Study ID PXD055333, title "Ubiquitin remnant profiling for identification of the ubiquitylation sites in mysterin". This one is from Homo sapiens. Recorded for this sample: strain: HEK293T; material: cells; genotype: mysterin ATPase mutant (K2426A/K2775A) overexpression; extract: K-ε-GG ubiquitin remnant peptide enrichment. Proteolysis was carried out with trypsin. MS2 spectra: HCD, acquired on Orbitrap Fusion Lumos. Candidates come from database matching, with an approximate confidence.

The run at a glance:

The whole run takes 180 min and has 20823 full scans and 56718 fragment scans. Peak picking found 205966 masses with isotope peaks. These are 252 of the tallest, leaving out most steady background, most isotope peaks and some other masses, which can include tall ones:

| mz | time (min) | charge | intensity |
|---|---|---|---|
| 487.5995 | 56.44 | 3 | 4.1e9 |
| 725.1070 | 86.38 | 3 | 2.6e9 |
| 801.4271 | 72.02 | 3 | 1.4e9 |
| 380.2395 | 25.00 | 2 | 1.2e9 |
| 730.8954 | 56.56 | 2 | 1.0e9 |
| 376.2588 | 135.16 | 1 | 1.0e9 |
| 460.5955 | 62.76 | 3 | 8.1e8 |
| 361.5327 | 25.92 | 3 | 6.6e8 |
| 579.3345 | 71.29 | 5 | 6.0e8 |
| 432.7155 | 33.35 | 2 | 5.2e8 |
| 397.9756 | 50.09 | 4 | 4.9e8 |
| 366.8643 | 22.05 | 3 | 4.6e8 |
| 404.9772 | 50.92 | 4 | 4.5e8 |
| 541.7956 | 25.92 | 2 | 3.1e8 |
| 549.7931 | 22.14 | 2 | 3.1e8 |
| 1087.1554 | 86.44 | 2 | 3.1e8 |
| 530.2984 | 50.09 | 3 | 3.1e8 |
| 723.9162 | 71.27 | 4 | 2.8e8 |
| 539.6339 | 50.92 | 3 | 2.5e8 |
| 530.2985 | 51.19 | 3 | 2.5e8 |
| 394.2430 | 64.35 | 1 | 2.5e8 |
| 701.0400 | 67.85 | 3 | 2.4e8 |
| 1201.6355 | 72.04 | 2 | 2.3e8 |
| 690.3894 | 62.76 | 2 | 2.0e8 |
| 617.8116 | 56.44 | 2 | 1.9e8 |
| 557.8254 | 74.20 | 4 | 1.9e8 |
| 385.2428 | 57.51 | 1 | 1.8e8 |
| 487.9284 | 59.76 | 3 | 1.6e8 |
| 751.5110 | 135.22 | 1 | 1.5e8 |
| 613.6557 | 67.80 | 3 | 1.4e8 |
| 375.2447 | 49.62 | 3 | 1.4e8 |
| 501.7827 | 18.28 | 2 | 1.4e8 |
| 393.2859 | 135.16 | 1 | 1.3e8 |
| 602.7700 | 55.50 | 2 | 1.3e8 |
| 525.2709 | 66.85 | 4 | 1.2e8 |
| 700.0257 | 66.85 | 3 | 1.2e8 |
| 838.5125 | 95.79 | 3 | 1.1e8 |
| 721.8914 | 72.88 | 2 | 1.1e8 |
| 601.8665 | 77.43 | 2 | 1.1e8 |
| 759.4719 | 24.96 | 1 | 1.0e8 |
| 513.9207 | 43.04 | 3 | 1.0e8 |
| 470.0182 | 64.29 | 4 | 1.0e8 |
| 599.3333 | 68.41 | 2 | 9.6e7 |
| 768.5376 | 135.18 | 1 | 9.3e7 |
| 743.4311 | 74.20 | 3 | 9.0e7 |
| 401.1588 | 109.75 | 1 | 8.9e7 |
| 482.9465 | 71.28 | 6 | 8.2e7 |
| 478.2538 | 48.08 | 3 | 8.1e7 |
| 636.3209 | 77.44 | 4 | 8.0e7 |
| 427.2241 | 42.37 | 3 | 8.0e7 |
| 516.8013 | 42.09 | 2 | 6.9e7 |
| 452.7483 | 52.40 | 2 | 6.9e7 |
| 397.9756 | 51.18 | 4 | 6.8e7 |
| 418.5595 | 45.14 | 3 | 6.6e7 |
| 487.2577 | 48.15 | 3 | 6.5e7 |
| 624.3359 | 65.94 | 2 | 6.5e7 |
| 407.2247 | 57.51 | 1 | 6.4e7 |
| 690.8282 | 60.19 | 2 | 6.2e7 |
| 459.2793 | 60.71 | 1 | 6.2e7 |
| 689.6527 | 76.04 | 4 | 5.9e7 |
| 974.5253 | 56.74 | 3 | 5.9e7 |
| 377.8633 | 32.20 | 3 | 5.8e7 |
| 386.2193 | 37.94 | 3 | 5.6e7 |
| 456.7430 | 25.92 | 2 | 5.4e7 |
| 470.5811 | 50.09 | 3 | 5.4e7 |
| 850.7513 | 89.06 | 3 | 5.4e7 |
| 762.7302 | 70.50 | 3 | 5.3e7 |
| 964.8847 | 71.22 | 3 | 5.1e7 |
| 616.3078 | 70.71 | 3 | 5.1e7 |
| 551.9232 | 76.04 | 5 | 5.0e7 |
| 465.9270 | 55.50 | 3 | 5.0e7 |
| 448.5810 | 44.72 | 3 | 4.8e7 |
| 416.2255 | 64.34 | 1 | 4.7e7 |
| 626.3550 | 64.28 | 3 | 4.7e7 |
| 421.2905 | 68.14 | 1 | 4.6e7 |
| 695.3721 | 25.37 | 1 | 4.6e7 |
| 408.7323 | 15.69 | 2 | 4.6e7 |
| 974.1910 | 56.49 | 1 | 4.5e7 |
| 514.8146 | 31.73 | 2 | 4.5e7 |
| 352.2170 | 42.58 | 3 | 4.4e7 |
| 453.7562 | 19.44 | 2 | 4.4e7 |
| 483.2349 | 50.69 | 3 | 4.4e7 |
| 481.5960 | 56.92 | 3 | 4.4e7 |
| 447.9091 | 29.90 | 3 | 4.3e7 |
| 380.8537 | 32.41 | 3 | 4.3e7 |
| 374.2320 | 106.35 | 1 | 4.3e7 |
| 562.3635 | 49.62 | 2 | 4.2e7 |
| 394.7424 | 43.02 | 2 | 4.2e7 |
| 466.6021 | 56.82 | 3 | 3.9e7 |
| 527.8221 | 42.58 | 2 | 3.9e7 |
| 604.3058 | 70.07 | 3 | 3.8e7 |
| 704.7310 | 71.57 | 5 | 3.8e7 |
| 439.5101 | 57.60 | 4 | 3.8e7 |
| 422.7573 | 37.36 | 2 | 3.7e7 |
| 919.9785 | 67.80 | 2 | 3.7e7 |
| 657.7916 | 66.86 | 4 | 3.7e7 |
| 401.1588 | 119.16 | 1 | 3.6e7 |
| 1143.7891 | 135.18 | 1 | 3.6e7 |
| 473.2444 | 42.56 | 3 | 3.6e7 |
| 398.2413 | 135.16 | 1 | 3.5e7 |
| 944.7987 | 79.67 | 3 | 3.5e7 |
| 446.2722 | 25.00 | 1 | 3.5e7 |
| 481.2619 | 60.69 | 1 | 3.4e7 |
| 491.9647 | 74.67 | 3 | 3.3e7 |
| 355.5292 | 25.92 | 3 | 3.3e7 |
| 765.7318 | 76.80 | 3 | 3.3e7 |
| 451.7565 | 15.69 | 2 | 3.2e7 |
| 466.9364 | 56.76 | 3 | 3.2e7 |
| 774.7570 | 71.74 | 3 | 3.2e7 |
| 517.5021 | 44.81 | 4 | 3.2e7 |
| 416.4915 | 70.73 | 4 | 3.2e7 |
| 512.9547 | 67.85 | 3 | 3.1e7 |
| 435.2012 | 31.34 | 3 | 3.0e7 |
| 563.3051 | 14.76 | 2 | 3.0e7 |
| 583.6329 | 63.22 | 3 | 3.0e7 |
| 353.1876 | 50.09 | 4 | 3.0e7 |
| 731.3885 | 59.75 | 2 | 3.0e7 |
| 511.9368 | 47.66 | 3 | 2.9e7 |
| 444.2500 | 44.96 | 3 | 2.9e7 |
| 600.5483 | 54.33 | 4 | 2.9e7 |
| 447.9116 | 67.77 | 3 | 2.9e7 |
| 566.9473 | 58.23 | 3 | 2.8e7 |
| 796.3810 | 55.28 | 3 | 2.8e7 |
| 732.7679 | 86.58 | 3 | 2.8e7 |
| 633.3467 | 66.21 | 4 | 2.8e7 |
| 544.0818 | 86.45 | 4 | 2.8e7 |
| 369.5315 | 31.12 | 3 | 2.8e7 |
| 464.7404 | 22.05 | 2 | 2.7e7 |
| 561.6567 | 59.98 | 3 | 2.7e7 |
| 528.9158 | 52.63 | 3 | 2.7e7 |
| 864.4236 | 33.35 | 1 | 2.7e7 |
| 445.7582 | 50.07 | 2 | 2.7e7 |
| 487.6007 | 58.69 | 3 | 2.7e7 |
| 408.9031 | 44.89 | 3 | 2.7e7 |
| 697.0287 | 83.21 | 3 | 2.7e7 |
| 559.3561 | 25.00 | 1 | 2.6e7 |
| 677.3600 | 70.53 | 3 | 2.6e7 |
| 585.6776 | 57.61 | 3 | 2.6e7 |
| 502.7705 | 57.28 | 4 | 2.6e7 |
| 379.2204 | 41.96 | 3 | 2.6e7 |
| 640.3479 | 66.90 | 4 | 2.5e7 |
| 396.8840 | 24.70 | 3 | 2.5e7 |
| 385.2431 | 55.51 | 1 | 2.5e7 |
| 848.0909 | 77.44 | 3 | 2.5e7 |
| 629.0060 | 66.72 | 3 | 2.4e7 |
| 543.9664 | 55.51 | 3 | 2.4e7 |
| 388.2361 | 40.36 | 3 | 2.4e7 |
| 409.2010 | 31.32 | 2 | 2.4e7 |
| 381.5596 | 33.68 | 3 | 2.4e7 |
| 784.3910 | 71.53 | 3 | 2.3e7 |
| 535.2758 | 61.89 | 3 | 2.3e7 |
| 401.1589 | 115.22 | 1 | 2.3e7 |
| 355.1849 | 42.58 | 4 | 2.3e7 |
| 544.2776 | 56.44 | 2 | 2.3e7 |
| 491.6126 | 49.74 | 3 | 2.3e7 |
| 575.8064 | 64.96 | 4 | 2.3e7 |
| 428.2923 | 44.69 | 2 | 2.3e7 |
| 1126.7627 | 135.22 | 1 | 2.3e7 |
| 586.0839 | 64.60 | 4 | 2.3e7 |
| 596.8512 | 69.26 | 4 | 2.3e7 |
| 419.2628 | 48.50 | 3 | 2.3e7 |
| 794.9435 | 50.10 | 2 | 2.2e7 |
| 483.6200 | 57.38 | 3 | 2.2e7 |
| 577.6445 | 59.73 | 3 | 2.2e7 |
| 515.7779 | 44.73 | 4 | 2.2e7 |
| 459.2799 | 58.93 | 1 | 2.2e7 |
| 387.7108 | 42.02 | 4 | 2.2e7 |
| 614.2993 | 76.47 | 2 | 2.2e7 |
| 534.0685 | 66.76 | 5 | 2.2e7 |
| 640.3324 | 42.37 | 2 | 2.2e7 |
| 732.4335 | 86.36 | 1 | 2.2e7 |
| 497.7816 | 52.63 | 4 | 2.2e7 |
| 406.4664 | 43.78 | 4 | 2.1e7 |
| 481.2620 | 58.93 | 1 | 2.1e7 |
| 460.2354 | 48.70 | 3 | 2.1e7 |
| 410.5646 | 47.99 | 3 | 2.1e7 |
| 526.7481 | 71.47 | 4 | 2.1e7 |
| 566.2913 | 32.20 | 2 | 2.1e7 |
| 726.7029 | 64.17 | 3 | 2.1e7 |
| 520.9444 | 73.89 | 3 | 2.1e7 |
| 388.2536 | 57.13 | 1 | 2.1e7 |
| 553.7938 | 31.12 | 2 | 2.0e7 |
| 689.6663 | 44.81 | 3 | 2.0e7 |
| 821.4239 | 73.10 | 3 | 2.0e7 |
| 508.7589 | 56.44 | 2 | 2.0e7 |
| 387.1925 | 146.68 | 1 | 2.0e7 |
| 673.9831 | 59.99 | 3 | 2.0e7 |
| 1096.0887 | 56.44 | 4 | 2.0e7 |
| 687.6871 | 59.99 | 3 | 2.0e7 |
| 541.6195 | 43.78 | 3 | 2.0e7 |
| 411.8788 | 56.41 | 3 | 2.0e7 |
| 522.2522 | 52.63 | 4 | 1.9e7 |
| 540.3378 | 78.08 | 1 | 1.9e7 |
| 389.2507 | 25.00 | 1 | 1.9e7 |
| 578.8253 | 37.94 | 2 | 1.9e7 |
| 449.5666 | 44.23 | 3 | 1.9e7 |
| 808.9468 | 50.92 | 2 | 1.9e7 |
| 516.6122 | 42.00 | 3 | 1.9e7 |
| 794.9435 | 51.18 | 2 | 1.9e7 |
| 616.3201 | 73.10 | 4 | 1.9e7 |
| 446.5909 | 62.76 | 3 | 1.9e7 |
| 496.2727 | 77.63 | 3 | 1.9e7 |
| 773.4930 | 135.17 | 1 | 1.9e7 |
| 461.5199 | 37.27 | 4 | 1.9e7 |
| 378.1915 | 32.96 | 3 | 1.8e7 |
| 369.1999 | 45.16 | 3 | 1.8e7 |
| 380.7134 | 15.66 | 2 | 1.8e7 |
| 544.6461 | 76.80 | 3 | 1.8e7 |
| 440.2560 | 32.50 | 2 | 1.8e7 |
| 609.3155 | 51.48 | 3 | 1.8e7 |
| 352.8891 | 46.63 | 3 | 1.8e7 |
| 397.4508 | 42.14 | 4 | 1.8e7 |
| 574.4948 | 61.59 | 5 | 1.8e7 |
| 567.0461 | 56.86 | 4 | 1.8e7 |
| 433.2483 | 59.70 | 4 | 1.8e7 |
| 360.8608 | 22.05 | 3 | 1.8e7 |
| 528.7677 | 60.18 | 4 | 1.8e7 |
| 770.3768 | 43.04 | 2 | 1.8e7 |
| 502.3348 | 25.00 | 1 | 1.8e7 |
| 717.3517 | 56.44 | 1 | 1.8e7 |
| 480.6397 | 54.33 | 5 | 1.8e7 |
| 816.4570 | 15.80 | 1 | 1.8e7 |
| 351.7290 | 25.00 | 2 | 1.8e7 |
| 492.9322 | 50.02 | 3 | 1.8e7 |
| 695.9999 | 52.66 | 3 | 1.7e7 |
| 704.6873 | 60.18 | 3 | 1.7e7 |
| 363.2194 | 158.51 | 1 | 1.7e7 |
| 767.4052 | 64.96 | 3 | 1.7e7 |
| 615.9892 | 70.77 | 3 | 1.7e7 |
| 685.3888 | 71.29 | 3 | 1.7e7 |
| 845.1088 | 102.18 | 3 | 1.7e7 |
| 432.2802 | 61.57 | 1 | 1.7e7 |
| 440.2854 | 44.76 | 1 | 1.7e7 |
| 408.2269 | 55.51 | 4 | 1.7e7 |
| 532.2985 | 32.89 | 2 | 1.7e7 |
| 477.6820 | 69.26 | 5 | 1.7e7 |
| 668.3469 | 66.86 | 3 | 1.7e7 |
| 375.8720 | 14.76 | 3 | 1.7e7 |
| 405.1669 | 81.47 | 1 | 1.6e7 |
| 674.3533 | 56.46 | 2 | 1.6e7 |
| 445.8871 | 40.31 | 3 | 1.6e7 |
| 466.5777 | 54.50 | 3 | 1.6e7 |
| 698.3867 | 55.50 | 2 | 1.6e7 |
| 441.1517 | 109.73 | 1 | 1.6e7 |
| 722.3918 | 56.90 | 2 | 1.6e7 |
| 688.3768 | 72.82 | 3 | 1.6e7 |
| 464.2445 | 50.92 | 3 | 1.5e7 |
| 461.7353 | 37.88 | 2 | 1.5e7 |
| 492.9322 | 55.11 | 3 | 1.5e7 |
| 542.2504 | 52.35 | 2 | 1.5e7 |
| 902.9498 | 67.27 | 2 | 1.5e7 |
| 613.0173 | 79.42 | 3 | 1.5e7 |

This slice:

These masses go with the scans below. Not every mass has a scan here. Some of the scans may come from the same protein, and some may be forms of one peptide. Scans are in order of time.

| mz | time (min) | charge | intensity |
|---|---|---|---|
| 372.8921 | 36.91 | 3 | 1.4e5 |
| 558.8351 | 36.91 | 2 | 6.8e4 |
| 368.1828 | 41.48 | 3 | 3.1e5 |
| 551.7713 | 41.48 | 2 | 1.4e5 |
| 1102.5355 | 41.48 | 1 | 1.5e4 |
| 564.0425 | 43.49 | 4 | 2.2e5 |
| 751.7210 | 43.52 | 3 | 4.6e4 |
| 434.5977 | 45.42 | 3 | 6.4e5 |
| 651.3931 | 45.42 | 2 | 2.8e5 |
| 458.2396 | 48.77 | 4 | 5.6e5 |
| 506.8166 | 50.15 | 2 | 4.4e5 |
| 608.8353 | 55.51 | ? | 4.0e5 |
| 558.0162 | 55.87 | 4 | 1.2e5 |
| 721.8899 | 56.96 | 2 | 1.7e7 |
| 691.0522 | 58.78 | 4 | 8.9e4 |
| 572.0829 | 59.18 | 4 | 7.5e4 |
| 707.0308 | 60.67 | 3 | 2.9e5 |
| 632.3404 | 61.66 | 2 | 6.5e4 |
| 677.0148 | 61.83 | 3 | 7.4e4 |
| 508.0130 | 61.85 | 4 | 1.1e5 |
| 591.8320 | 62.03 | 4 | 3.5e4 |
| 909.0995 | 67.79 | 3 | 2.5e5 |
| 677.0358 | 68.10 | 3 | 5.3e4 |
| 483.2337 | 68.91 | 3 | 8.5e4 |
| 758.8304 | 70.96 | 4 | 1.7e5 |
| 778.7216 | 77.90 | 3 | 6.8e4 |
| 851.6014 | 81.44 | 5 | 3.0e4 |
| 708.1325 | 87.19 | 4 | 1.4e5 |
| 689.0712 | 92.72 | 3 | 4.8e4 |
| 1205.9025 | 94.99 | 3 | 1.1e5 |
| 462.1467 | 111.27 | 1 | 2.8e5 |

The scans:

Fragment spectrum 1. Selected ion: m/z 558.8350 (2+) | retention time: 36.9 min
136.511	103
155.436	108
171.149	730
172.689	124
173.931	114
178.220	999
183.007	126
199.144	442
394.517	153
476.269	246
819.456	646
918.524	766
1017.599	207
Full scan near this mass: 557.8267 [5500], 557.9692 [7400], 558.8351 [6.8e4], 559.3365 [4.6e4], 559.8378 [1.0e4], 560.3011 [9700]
Likeliest peptide: VVVTK[GG]TVEK
Reliability: 98%
Close rivals: none in contention
From: Neurofilament medium polypeptide (NEFM, P07197)
Annotated peaks:
476.269: y4
819.456: y6
918.524: y7
1017.599: y8
199.144: b2
171.149: a2

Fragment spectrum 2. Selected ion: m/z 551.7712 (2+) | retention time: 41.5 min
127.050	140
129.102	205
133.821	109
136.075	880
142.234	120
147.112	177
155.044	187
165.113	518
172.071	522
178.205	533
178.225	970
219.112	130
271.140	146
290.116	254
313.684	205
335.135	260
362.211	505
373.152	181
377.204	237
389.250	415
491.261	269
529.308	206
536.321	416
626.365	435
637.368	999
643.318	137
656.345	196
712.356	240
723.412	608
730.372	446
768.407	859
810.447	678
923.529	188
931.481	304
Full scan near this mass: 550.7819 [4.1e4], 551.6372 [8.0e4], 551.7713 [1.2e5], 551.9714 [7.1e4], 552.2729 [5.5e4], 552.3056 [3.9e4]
Likeliest peptide: GNYMTFK[GG]K
Reliability: 99%
Close rivals: none in contention
From: ATP-binding cassette sub-family F member 1 (ABCF1, Q8NE71)
Annotated peaks:
147.112: y1
389.250: y2
536.321: y3
637.368: y4
768.407: y5
931.481: y6
172.071: b2
335.135: b3
129.102: y1-H2O
155.044: b2-NH3
491.261: internal TFK[GG]
136.075: imm(Y)

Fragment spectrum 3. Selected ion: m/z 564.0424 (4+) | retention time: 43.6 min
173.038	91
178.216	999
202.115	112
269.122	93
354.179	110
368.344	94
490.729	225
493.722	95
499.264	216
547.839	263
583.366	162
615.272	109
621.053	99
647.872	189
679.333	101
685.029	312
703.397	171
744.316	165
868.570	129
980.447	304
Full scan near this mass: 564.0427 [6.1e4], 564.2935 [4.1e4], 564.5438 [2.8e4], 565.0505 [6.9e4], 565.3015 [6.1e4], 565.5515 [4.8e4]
Likeliest peptide: KNQDEESQEAPELLK[GG]RPK
Reliability: 85%
Close rivals: KNQDEESQEAPELLKRPK[GG], probability 5%
From: ATP-binding cassette sub-family F member 1 (ABCF1, Q8NE71)
Annotated peaks, taking the likeliest candidate:
868.570: y6
547.839: y8 2+
647.872: y10 2+
615.272: b5
744.316: b6
703.397: y11-NH3 2+
354.179: b3-NH3

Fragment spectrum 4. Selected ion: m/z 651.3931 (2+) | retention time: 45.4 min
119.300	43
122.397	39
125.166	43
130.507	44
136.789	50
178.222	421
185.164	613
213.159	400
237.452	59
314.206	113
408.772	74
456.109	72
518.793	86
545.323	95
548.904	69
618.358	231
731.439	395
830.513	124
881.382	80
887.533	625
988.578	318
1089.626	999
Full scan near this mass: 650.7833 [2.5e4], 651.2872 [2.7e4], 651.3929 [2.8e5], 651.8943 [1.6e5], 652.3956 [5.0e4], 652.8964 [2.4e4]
Likeliest peptide: LVTTGVLK[GG]QTK
Reliability: 85%
Close rivals: LVTTGVLKQTK[GG], probability 15%
From: Histone H1.0 (H1-0, P07305)
Annotated peaks, taking the likeliest candidate:
618.358: y4
731.439: y5
830.513: y6
887.533: y7
988.578: y8
1089.626: y9
545.323: y9 2+
213.159: b2
314.206: b3
185.164: a2

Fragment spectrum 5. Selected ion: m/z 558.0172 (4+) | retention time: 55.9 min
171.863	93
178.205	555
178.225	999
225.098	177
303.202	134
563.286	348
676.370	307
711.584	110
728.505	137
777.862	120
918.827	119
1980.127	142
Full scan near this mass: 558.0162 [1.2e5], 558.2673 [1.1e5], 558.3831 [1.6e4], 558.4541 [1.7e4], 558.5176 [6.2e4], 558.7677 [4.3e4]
Likeliest peptide: SHVATC[Carbamidomethyl]SK[GG]YQNYIMEGVK
Reliability: 60%
Close rivals: none in contention
From: E3 ubiquitin-protein ligase RNF114 (RNF114, Q9Y508), if the peptide is right
Annotated peaks:
303.202: y3
563.286: y5
676.370: y6
225.098: b2

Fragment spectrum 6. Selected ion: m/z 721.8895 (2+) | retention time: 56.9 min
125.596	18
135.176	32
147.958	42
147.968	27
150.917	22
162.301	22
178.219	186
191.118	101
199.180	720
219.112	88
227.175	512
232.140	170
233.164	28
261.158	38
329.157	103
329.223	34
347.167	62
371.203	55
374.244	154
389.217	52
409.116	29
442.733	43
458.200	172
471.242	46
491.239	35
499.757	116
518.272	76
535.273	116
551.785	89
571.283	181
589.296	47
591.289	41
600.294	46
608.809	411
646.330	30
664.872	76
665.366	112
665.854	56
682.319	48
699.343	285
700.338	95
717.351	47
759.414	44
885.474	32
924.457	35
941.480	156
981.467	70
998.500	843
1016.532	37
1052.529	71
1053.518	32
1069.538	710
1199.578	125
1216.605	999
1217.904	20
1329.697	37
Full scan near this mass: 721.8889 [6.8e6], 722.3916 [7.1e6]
Likeliest peptide: unassigned

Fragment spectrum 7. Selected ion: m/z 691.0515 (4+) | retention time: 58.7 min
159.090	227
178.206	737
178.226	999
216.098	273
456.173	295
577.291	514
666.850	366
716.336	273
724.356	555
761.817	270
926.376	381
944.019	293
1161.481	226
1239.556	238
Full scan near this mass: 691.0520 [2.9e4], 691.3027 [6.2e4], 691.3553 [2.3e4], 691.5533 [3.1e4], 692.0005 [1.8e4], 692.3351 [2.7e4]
Likeliest peptide: SQLESHSDQNMHQAEEWFK[GG]C[Carbamidomethyl]R
Reliability: 90%
Close rivals: none in contention
From: Neurofilament medium polypeptide (NEFM, P07197)
Annotated peaks:
577.291: y3
724.356: y4
1239.556: y8
216.098: b2
761.817: b13 2+
926.376: b16 2+
159.090: imm(W)

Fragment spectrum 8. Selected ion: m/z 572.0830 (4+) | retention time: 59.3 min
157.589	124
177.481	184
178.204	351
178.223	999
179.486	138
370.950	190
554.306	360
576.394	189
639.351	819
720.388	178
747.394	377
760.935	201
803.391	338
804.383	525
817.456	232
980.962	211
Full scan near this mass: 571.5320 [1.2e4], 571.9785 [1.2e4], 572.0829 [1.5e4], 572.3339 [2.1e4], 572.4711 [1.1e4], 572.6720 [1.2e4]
Likeliest peptide: KPLTVLNK[GG]GLENPLPERPR
Reliability: 40%
Close rivals: K[GG]PLTVLNKGLENPLPERPR, probability 20%
From: Serine/threonine-protein kinase PLK1 (PLK1, P53350), if the peptide is right
Annotated peaks, taking the likeliest candidate:
554.306: y9 2+
639.351: y11 2+
817.456: y13 2+

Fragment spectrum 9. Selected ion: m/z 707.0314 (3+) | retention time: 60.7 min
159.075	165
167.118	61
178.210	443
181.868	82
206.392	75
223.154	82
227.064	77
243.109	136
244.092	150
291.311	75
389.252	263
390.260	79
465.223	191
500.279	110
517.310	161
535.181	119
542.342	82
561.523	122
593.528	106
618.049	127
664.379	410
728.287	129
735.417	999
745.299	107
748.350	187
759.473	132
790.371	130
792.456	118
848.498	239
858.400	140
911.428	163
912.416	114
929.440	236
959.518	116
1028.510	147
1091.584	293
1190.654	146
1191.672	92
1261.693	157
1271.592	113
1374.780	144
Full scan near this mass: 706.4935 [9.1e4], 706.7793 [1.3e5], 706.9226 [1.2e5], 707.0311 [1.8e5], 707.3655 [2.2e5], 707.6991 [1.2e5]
Likeliest peptide: TGESQNQLAVDQIAFQK[GG]K
Reliability: 98%
Close rivals: none in contention
From: Fanconi anemia group D2 protein (FANCD2, Q9BXW9)
Annotated peaks:
389.252: y2
517.310: y3
664.379: y4
735.417: y5
848.498: y6
1091.584: y8
1190.654: y9
1261.693: y10
1374.780: y11
159.075: b2
858.400: b8
929.440: b9
1028.510: b10
1271.592: b12
500.279: y3-NH3
959.518: y7-NH3
728.287: b7-NH3
911.428: b9-H2O
912.416: b9-NH3
243.109: internal QN
244.092: internal DQ

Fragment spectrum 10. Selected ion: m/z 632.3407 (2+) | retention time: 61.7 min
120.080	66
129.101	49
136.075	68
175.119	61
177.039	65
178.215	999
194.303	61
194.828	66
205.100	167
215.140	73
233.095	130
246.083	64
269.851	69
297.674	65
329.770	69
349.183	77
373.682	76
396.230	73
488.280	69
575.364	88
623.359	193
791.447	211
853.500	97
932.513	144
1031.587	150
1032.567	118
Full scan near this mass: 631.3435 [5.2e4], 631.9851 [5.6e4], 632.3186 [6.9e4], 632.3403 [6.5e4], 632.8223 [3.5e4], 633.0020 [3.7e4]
Likeliest peptide: TMVDK[GG]LLSSR
Reliability: 90%
Close rivals: none in contention
From: Serine/threonine-protein kinase PLK1 (PLK1, P53350)
Annotated peaks:
175.119: y1
349.183: y3
932.513: y7
1031.587: y8
233.095: b2
205.100: a2

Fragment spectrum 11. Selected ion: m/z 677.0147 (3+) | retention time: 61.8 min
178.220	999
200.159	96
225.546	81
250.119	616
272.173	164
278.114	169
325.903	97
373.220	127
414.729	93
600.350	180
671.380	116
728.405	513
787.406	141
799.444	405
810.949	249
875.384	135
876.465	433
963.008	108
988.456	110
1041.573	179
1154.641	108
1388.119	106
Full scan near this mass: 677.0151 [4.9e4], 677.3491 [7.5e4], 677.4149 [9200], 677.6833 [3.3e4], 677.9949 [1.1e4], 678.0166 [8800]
Likeliest peptide: NYMSEHLLK[GG]AGANITPR
Reliability: 99%
Close rivals: none in contention
From: Serine/threonine-protein kinase PLK1 (PLK1, P53350)
Annotated peaks:
272.173: y2
373.220: y3
600.350: y5
671.380: y6
728.405: y7
799.444: y8
1041.573: y9
1154.641: y10
810.949: y14 2+
876.465: y15 2+
278.114: b2
875.384: b7
988.456: b8
250.119: a2

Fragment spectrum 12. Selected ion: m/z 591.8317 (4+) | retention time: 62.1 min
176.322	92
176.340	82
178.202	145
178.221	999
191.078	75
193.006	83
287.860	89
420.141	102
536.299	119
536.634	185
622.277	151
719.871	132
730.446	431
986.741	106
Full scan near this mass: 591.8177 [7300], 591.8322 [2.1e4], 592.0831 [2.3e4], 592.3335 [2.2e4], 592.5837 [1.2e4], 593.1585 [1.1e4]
Likeliest peptide: KNEYSIPK[GG]HINPVAASLIQK
Reliability: 45%
Close rivals: K[GG]NEYSIPKHINPVAASLIQK, probability 10%
From: Serine/threonine-protein kinase PLK1 (PLK1, P53350), if the peptide is right
Annotated peaks, taking the likeliest candidate:
730.446: y7
622.277: b5
719.871: b11 2+

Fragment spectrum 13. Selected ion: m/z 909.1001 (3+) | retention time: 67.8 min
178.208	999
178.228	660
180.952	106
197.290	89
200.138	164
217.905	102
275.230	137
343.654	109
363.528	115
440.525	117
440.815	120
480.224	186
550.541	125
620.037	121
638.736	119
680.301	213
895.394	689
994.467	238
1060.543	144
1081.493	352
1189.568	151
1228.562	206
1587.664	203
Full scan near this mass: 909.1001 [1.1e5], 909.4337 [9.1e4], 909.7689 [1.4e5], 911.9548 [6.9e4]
Likeliest peptide: QVASLK[GG]AANAAENDFSVSQAEMSSR
Reliability: 90%
Close rivals: none in contention
From: ATP-binding cassette sub-family F member 1 (ABCF1, Q8NE71)
Annotated peaks:
480.224: y4
680.301: y6
895.394: y8
994.467: y9
1081.493: y10
1228.562: y11
200.138: a2

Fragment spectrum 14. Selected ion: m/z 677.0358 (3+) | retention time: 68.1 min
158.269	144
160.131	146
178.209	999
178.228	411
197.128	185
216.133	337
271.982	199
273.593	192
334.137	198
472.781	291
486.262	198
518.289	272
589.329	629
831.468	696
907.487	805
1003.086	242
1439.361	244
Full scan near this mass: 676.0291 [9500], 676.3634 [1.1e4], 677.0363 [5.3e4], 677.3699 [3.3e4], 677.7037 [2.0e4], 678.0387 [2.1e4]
Likeliest peptide: SKPVTEGTGDIIK[GG]ALTER
Reliability: 90%
Close rivals: none in contention
From: GRIP and coiled-coil domain-containing protein 2 (GCC2, Q8IWJ2)
Annotated peaks:
518.289: y4
589.329: y5
831.468: y6
472.781: y7 2+
907.487: y16 2+
216.133: b2
197.128: internal PV

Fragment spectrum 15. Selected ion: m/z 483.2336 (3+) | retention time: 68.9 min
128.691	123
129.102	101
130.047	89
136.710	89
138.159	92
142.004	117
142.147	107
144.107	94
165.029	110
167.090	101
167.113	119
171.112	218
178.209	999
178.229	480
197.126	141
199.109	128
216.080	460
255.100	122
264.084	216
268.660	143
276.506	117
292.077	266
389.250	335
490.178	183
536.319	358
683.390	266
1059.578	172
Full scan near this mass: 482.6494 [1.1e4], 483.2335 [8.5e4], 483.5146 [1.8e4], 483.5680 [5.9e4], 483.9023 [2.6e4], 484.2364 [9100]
Likeliest peptide: C[Carbamidomethyl]MPTFQFFK[GG]K
Reliability: 95%
Close rivals: none in contention
From: Thioredoxin (TXN, P10599)
Annotated peaks:
389.250: y2
536.319: y3
268.660: y3 2+
683.390: y4
1059.578: y7
292.077: b2
490.178: b4
129.102: y1-H2O
264.084: a2

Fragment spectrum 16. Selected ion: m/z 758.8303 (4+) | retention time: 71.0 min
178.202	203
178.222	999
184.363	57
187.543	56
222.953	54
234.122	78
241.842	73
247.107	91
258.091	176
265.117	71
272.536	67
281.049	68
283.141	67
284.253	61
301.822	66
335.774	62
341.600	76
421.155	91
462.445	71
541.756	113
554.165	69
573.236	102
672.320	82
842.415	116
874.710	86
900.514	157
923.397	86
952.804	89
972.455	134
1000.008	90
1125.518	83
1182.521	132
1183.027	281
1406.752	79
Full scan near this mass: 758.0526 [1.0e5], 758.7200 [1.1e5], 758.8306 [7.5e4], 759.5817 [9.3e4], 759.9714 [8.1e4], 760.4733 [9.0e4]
Likeliest peptide: YTFPC[Carbamidomethyl]PYC[Carbamidomethyl]PEK[GG]NFDQEGLVEHC[Carbamidomethyl]K
Reliability: 90%
Close rivals: none in contention
From: E3 ubiquitin-protein ligase RNF114 (RNF114, Q9Y508)
Annotated peaks:
573.236: y4
672.320: y5
842.415: y7
972.455: y15 2+
1182.521: y18 2+
923.397: y21 3+
265.117: b2
541.756: y9-NH3 2+
247.107: b2-H2O
421.155: internal C[Carbamidomethyl]PY
1183.027: y18 2+ M+1

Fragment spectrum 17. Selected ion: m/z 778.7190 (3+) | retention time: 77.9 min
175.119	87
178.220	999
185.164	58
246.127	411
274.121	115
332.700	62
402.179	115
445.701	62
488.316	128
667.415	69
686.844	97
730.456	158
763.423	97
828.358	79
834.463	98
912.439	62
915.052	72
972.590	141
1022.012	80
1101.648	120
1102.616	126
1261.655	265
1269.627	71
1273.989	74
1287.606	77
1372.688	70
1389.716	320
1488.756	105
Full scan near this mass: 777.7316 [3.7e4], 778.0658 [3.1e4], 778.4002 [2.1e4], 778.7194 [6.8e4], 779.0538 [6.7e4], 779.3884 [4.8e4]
Likeliest peptide: C[Carbamidomethyl]LQEESVVQC[Carbamidomethyl]EELK[GG]SLLR
Reliability: 99%
Close rivals: none in contention
From: GRIP and coiled-coil domain-containing protein 2 (GCC2, Q8IWJ2)
Annotated peaks:
175.119: y1
488.316: y4
730.456: y5
972.590: y7
1261.655: y9
1389.716: y10
274.121: b2
402.179: b3
1372.688: y10-NH3
686.844: y10-NH3 2+
1022.012: y16-H2O 2+
828.358: b7-H2O
246.127: a2

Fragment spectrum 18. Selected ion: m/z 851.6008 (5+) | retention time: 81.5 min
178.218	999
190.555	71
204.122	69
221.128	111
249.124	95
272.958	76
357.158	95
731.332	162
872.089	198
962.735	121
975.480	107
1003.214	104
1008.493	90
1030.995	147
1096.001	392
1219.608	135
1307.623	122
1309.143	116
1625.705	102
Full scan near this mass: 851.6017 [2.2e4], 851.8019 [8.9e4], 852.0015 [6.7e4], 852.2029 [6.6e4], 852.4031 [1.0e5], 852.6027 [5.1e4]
Likeliest peptide: FTC[Carbamidomethyl]PVC[Carbamidomethyl]LEVYEK[GG]PVQVPC[Carbamidomethyl]GHVFC[Carbamidomethyl]SAC[Carbamidomethyl]LQEC[Carbamidomethyl]LKPK
Reliability: 60%
Close rivals: none in contention
From: E3 ubiquitin-protein ligase RNF114 (RNF114, Q9Y508), if the peptide is right
Annotated peaks:
1096.001: y18 2+
249.124: b2
1307.623: b21 2+
872.089: b21 3+
221.128: a2
357.158: internal C[Carbamidomethyl]PV

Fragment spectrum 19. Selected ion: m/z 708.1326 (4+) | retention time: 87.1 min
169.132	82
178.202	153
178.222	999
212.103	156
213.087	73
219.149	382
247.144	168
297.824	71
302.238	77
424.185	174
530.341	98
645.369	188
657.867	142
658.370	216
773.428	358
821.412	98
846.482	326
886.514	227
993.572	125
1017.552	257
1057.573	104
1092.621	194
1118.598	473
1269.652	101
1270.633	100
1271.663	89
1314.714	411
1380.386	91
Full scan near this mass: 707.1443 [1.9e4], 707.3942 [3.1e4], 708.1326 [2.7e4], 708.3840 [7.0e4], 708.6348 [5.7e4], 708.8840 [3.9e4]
Likeliest peptide: VFGPTIVAHAVPNPDPVTMLQDIK[GG]R
Reliability: 90%
Close rivals: none in contention
From: Rac GTPase-activating protein 1 (RACGAP1, Q9H0H5)
Annotated peaks:
530.341: y3
645.369: y4
773.428: y5
886.514: y6
1017.552: y7
1118.598: y8
1314.714: y10
657.867: y10 2+
247.144: b2
1092.621: b11
219.149: a2
212.103: internal PN
213.087: internal PD
424.185: internal PNPD
658.370: y10 2+ M+1

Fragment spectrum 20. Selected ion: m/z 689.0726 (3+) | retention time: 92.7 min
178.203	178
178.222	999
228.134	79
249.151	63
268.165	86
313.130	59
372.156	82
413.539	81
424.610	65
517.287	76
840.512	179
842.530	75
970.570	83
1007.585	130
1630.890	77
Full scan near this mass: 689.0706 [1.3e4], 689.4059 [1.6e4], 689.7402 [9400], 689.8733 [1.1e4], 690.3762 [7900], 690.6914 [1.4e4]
Likeliest peptide: VQGTPVASK[GG]LQVLVGDVLK
Reliability: 55%
Close rivals: none in contention
From: Dimethyladenosine transferase (DIMT1, Q9UNQ2), if the peptide is right
Annotated peaks:
842.530: y8
840.512: y15 2+
228.134: b2

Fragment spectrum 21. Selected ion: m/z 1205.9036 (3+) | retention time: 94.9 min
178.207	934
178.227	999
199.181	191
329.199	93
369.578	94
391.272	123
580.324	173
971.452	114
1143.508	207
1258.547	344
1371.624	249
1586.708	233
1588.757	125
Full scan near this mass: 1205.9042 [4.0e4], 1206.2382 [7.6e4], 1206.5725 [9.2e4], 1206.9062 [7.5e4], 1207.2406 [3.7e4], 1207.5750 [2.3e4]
Likeliest peptide: LITETNC[Carbamidomethyl]QLWVVEEQSVSQIDGDFEDYK[GG]R
Reliability: 60%
Close rivals: none in contention
From: ATP-binding cassette sub-family F member 1 (ABCF1, Q8NE71), if the peptide is right
Annotated peaks:
580.324: y3
971.452: y6
1143.508: y8
1258.547: y9
1371.624: y10
1586.708: y12
199.181: a2

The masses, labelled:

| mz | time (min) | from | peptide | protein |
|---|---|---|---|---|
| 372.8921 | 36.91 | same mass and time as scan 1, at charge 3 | VVVTK[GG]TVEK | NEFM |
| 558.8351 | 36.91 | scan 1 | VVVTK[GG]TVEK | NEFM |
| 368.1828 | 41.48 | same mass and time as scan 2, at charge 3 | GNYMTFK[GG]K | ABCF1 |
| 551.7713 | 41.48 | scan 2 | GNYMTFK[GG]K | ABCF1 |
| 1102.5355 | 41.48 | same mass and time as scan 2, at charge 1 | GNYMTFK[GG]K | ABCF1 |
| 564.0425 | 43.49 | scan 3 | KNQDEESQEAPELLK[GG]RPK (site uncertain) | ABCF1 |
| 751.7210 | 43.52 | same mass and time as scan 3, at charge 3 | KNQDEESQEAPELLK[GG]RPK (site uncertain) | ABCF1 |
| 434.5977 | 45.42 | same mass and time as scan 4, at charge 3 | LVTTGVLK[GG]QTK (site uncertain) | H1-0 |
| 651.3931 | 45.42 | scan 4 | LVTTGVLK[GG]QTK (site uncertain) | H1-0 |
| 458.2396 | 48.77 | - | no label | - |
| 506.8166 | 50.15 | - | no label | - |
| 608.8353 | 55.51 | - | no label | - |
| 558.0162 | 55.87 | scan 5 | SHVATC[Carbamidomethyl]SK[GG]YQNYIMEGVK (uncertain) | RNF114, if the peptide is right |
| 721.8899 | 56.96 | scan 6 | no label | - |
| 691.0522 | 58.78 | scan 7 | SQLESHSDQNMHQAEEWFK[GG]C[Carbamidomethyl]R | NEFM |
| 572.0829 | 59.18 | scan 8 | KPLTVLNK[GG]GLENPLPERPR (only a guess) | PLK1, if the peptide is right |
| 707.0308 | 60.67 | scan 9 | TGESQNQLAVDQIAFQK[GG]K | FANCD2 |
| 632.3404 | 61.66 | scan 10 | TMVDK[GG]LLSSR | PLK1 |
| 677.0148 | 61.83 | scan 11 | NYMSEHLLK[GG]AGANITPR | PLK1 |
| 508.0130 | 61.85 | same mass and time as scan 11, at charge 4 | NYMSEHLLK[GG]AGANITPR | PLK1 |
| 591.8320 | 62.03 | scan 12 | KNEYSIPK[GG]HINPVAASLIQK (only a guess) | PLK1, if the peptide is right |
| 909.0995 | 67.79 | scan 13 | QVASLK[GG]AANAAENDFSVSQAEMSSR | ABCF1 |
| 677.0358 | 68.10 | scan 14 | SKPVTEGTGDIIK[GG]ALTER | GCC2 |
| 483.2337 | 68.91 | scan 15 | C[Carbamidomethyl]MPTFQFFK[GG]K | TXN |
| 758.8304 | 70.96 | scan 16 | YTFPC[Carbamidomethyl]PYC[Carbamidomethyl]PEK[GG]NFDQEGLVEHC[Carbamidomethyl]K | RNF114 |
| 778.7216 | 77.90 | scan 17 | C[Carbamidomethyl]LQEESVVQC[Carbamidomethyl]EELK[GG]SLLR | GCC2 |
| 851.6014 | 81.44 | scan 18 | FTC[Carbamidomethyl]PVC[Carbamidomethyl]LEVYEK[GG]PVQVPC[Carbamidomethyl]GHVFC[Carbamidomethyl]SAC[Carbamidomethyl]LQEC[Carbamidomethyl]LKPK (uncertain) | RNF114, if the peptide is right |
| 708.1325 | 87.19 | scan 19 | VFGPTIVAHAVPNPDPVTMLQDIK[GG]R | RACGAP1 |
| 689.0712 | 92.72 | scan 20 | VQGTPVASK[GG]LQVLVGDVLK (uncertain) | DIMT1, if the peptide is right |
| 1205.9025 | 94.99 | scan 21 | LITETNC[Carbamidomethyl]QLWVVEEQSVSQIDGDFEDYK[GG]R (uncertain) | ABCF1, if the peptide is right |
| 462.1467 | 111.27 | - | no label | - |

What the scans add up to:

- Scans 1 and 7: 2 peptides of Neurofilament medium polypeptide (NEFM, P07197). These scans cover residues 275-295 and 852-860 of its 916 residues.
- Scans 2, 3 and 13: 3 peptides of ATP-binding cassette sub-family F member 1 (ABCF1, Q8NE71). These scans cover residues 270-294, 531-538 and 589-606 of its 845 residues. Scan 21 may belong here too.
- Scans 10 and 11: 2 peptides of Serine/threonine-protein kinase PLK1 (PLK1, P53350). These scans cover residues 484-500 and 585-594 of its 603 residues. Scans 8 and 12 may belong here too.
- Scans 14 and 17: 2 peptides of GRIP and coiled-coil domain-containing protein 2 (GCC2, Q8IWJ2). These scans cover residues 60-77 and 817-834 of its 1684 residues.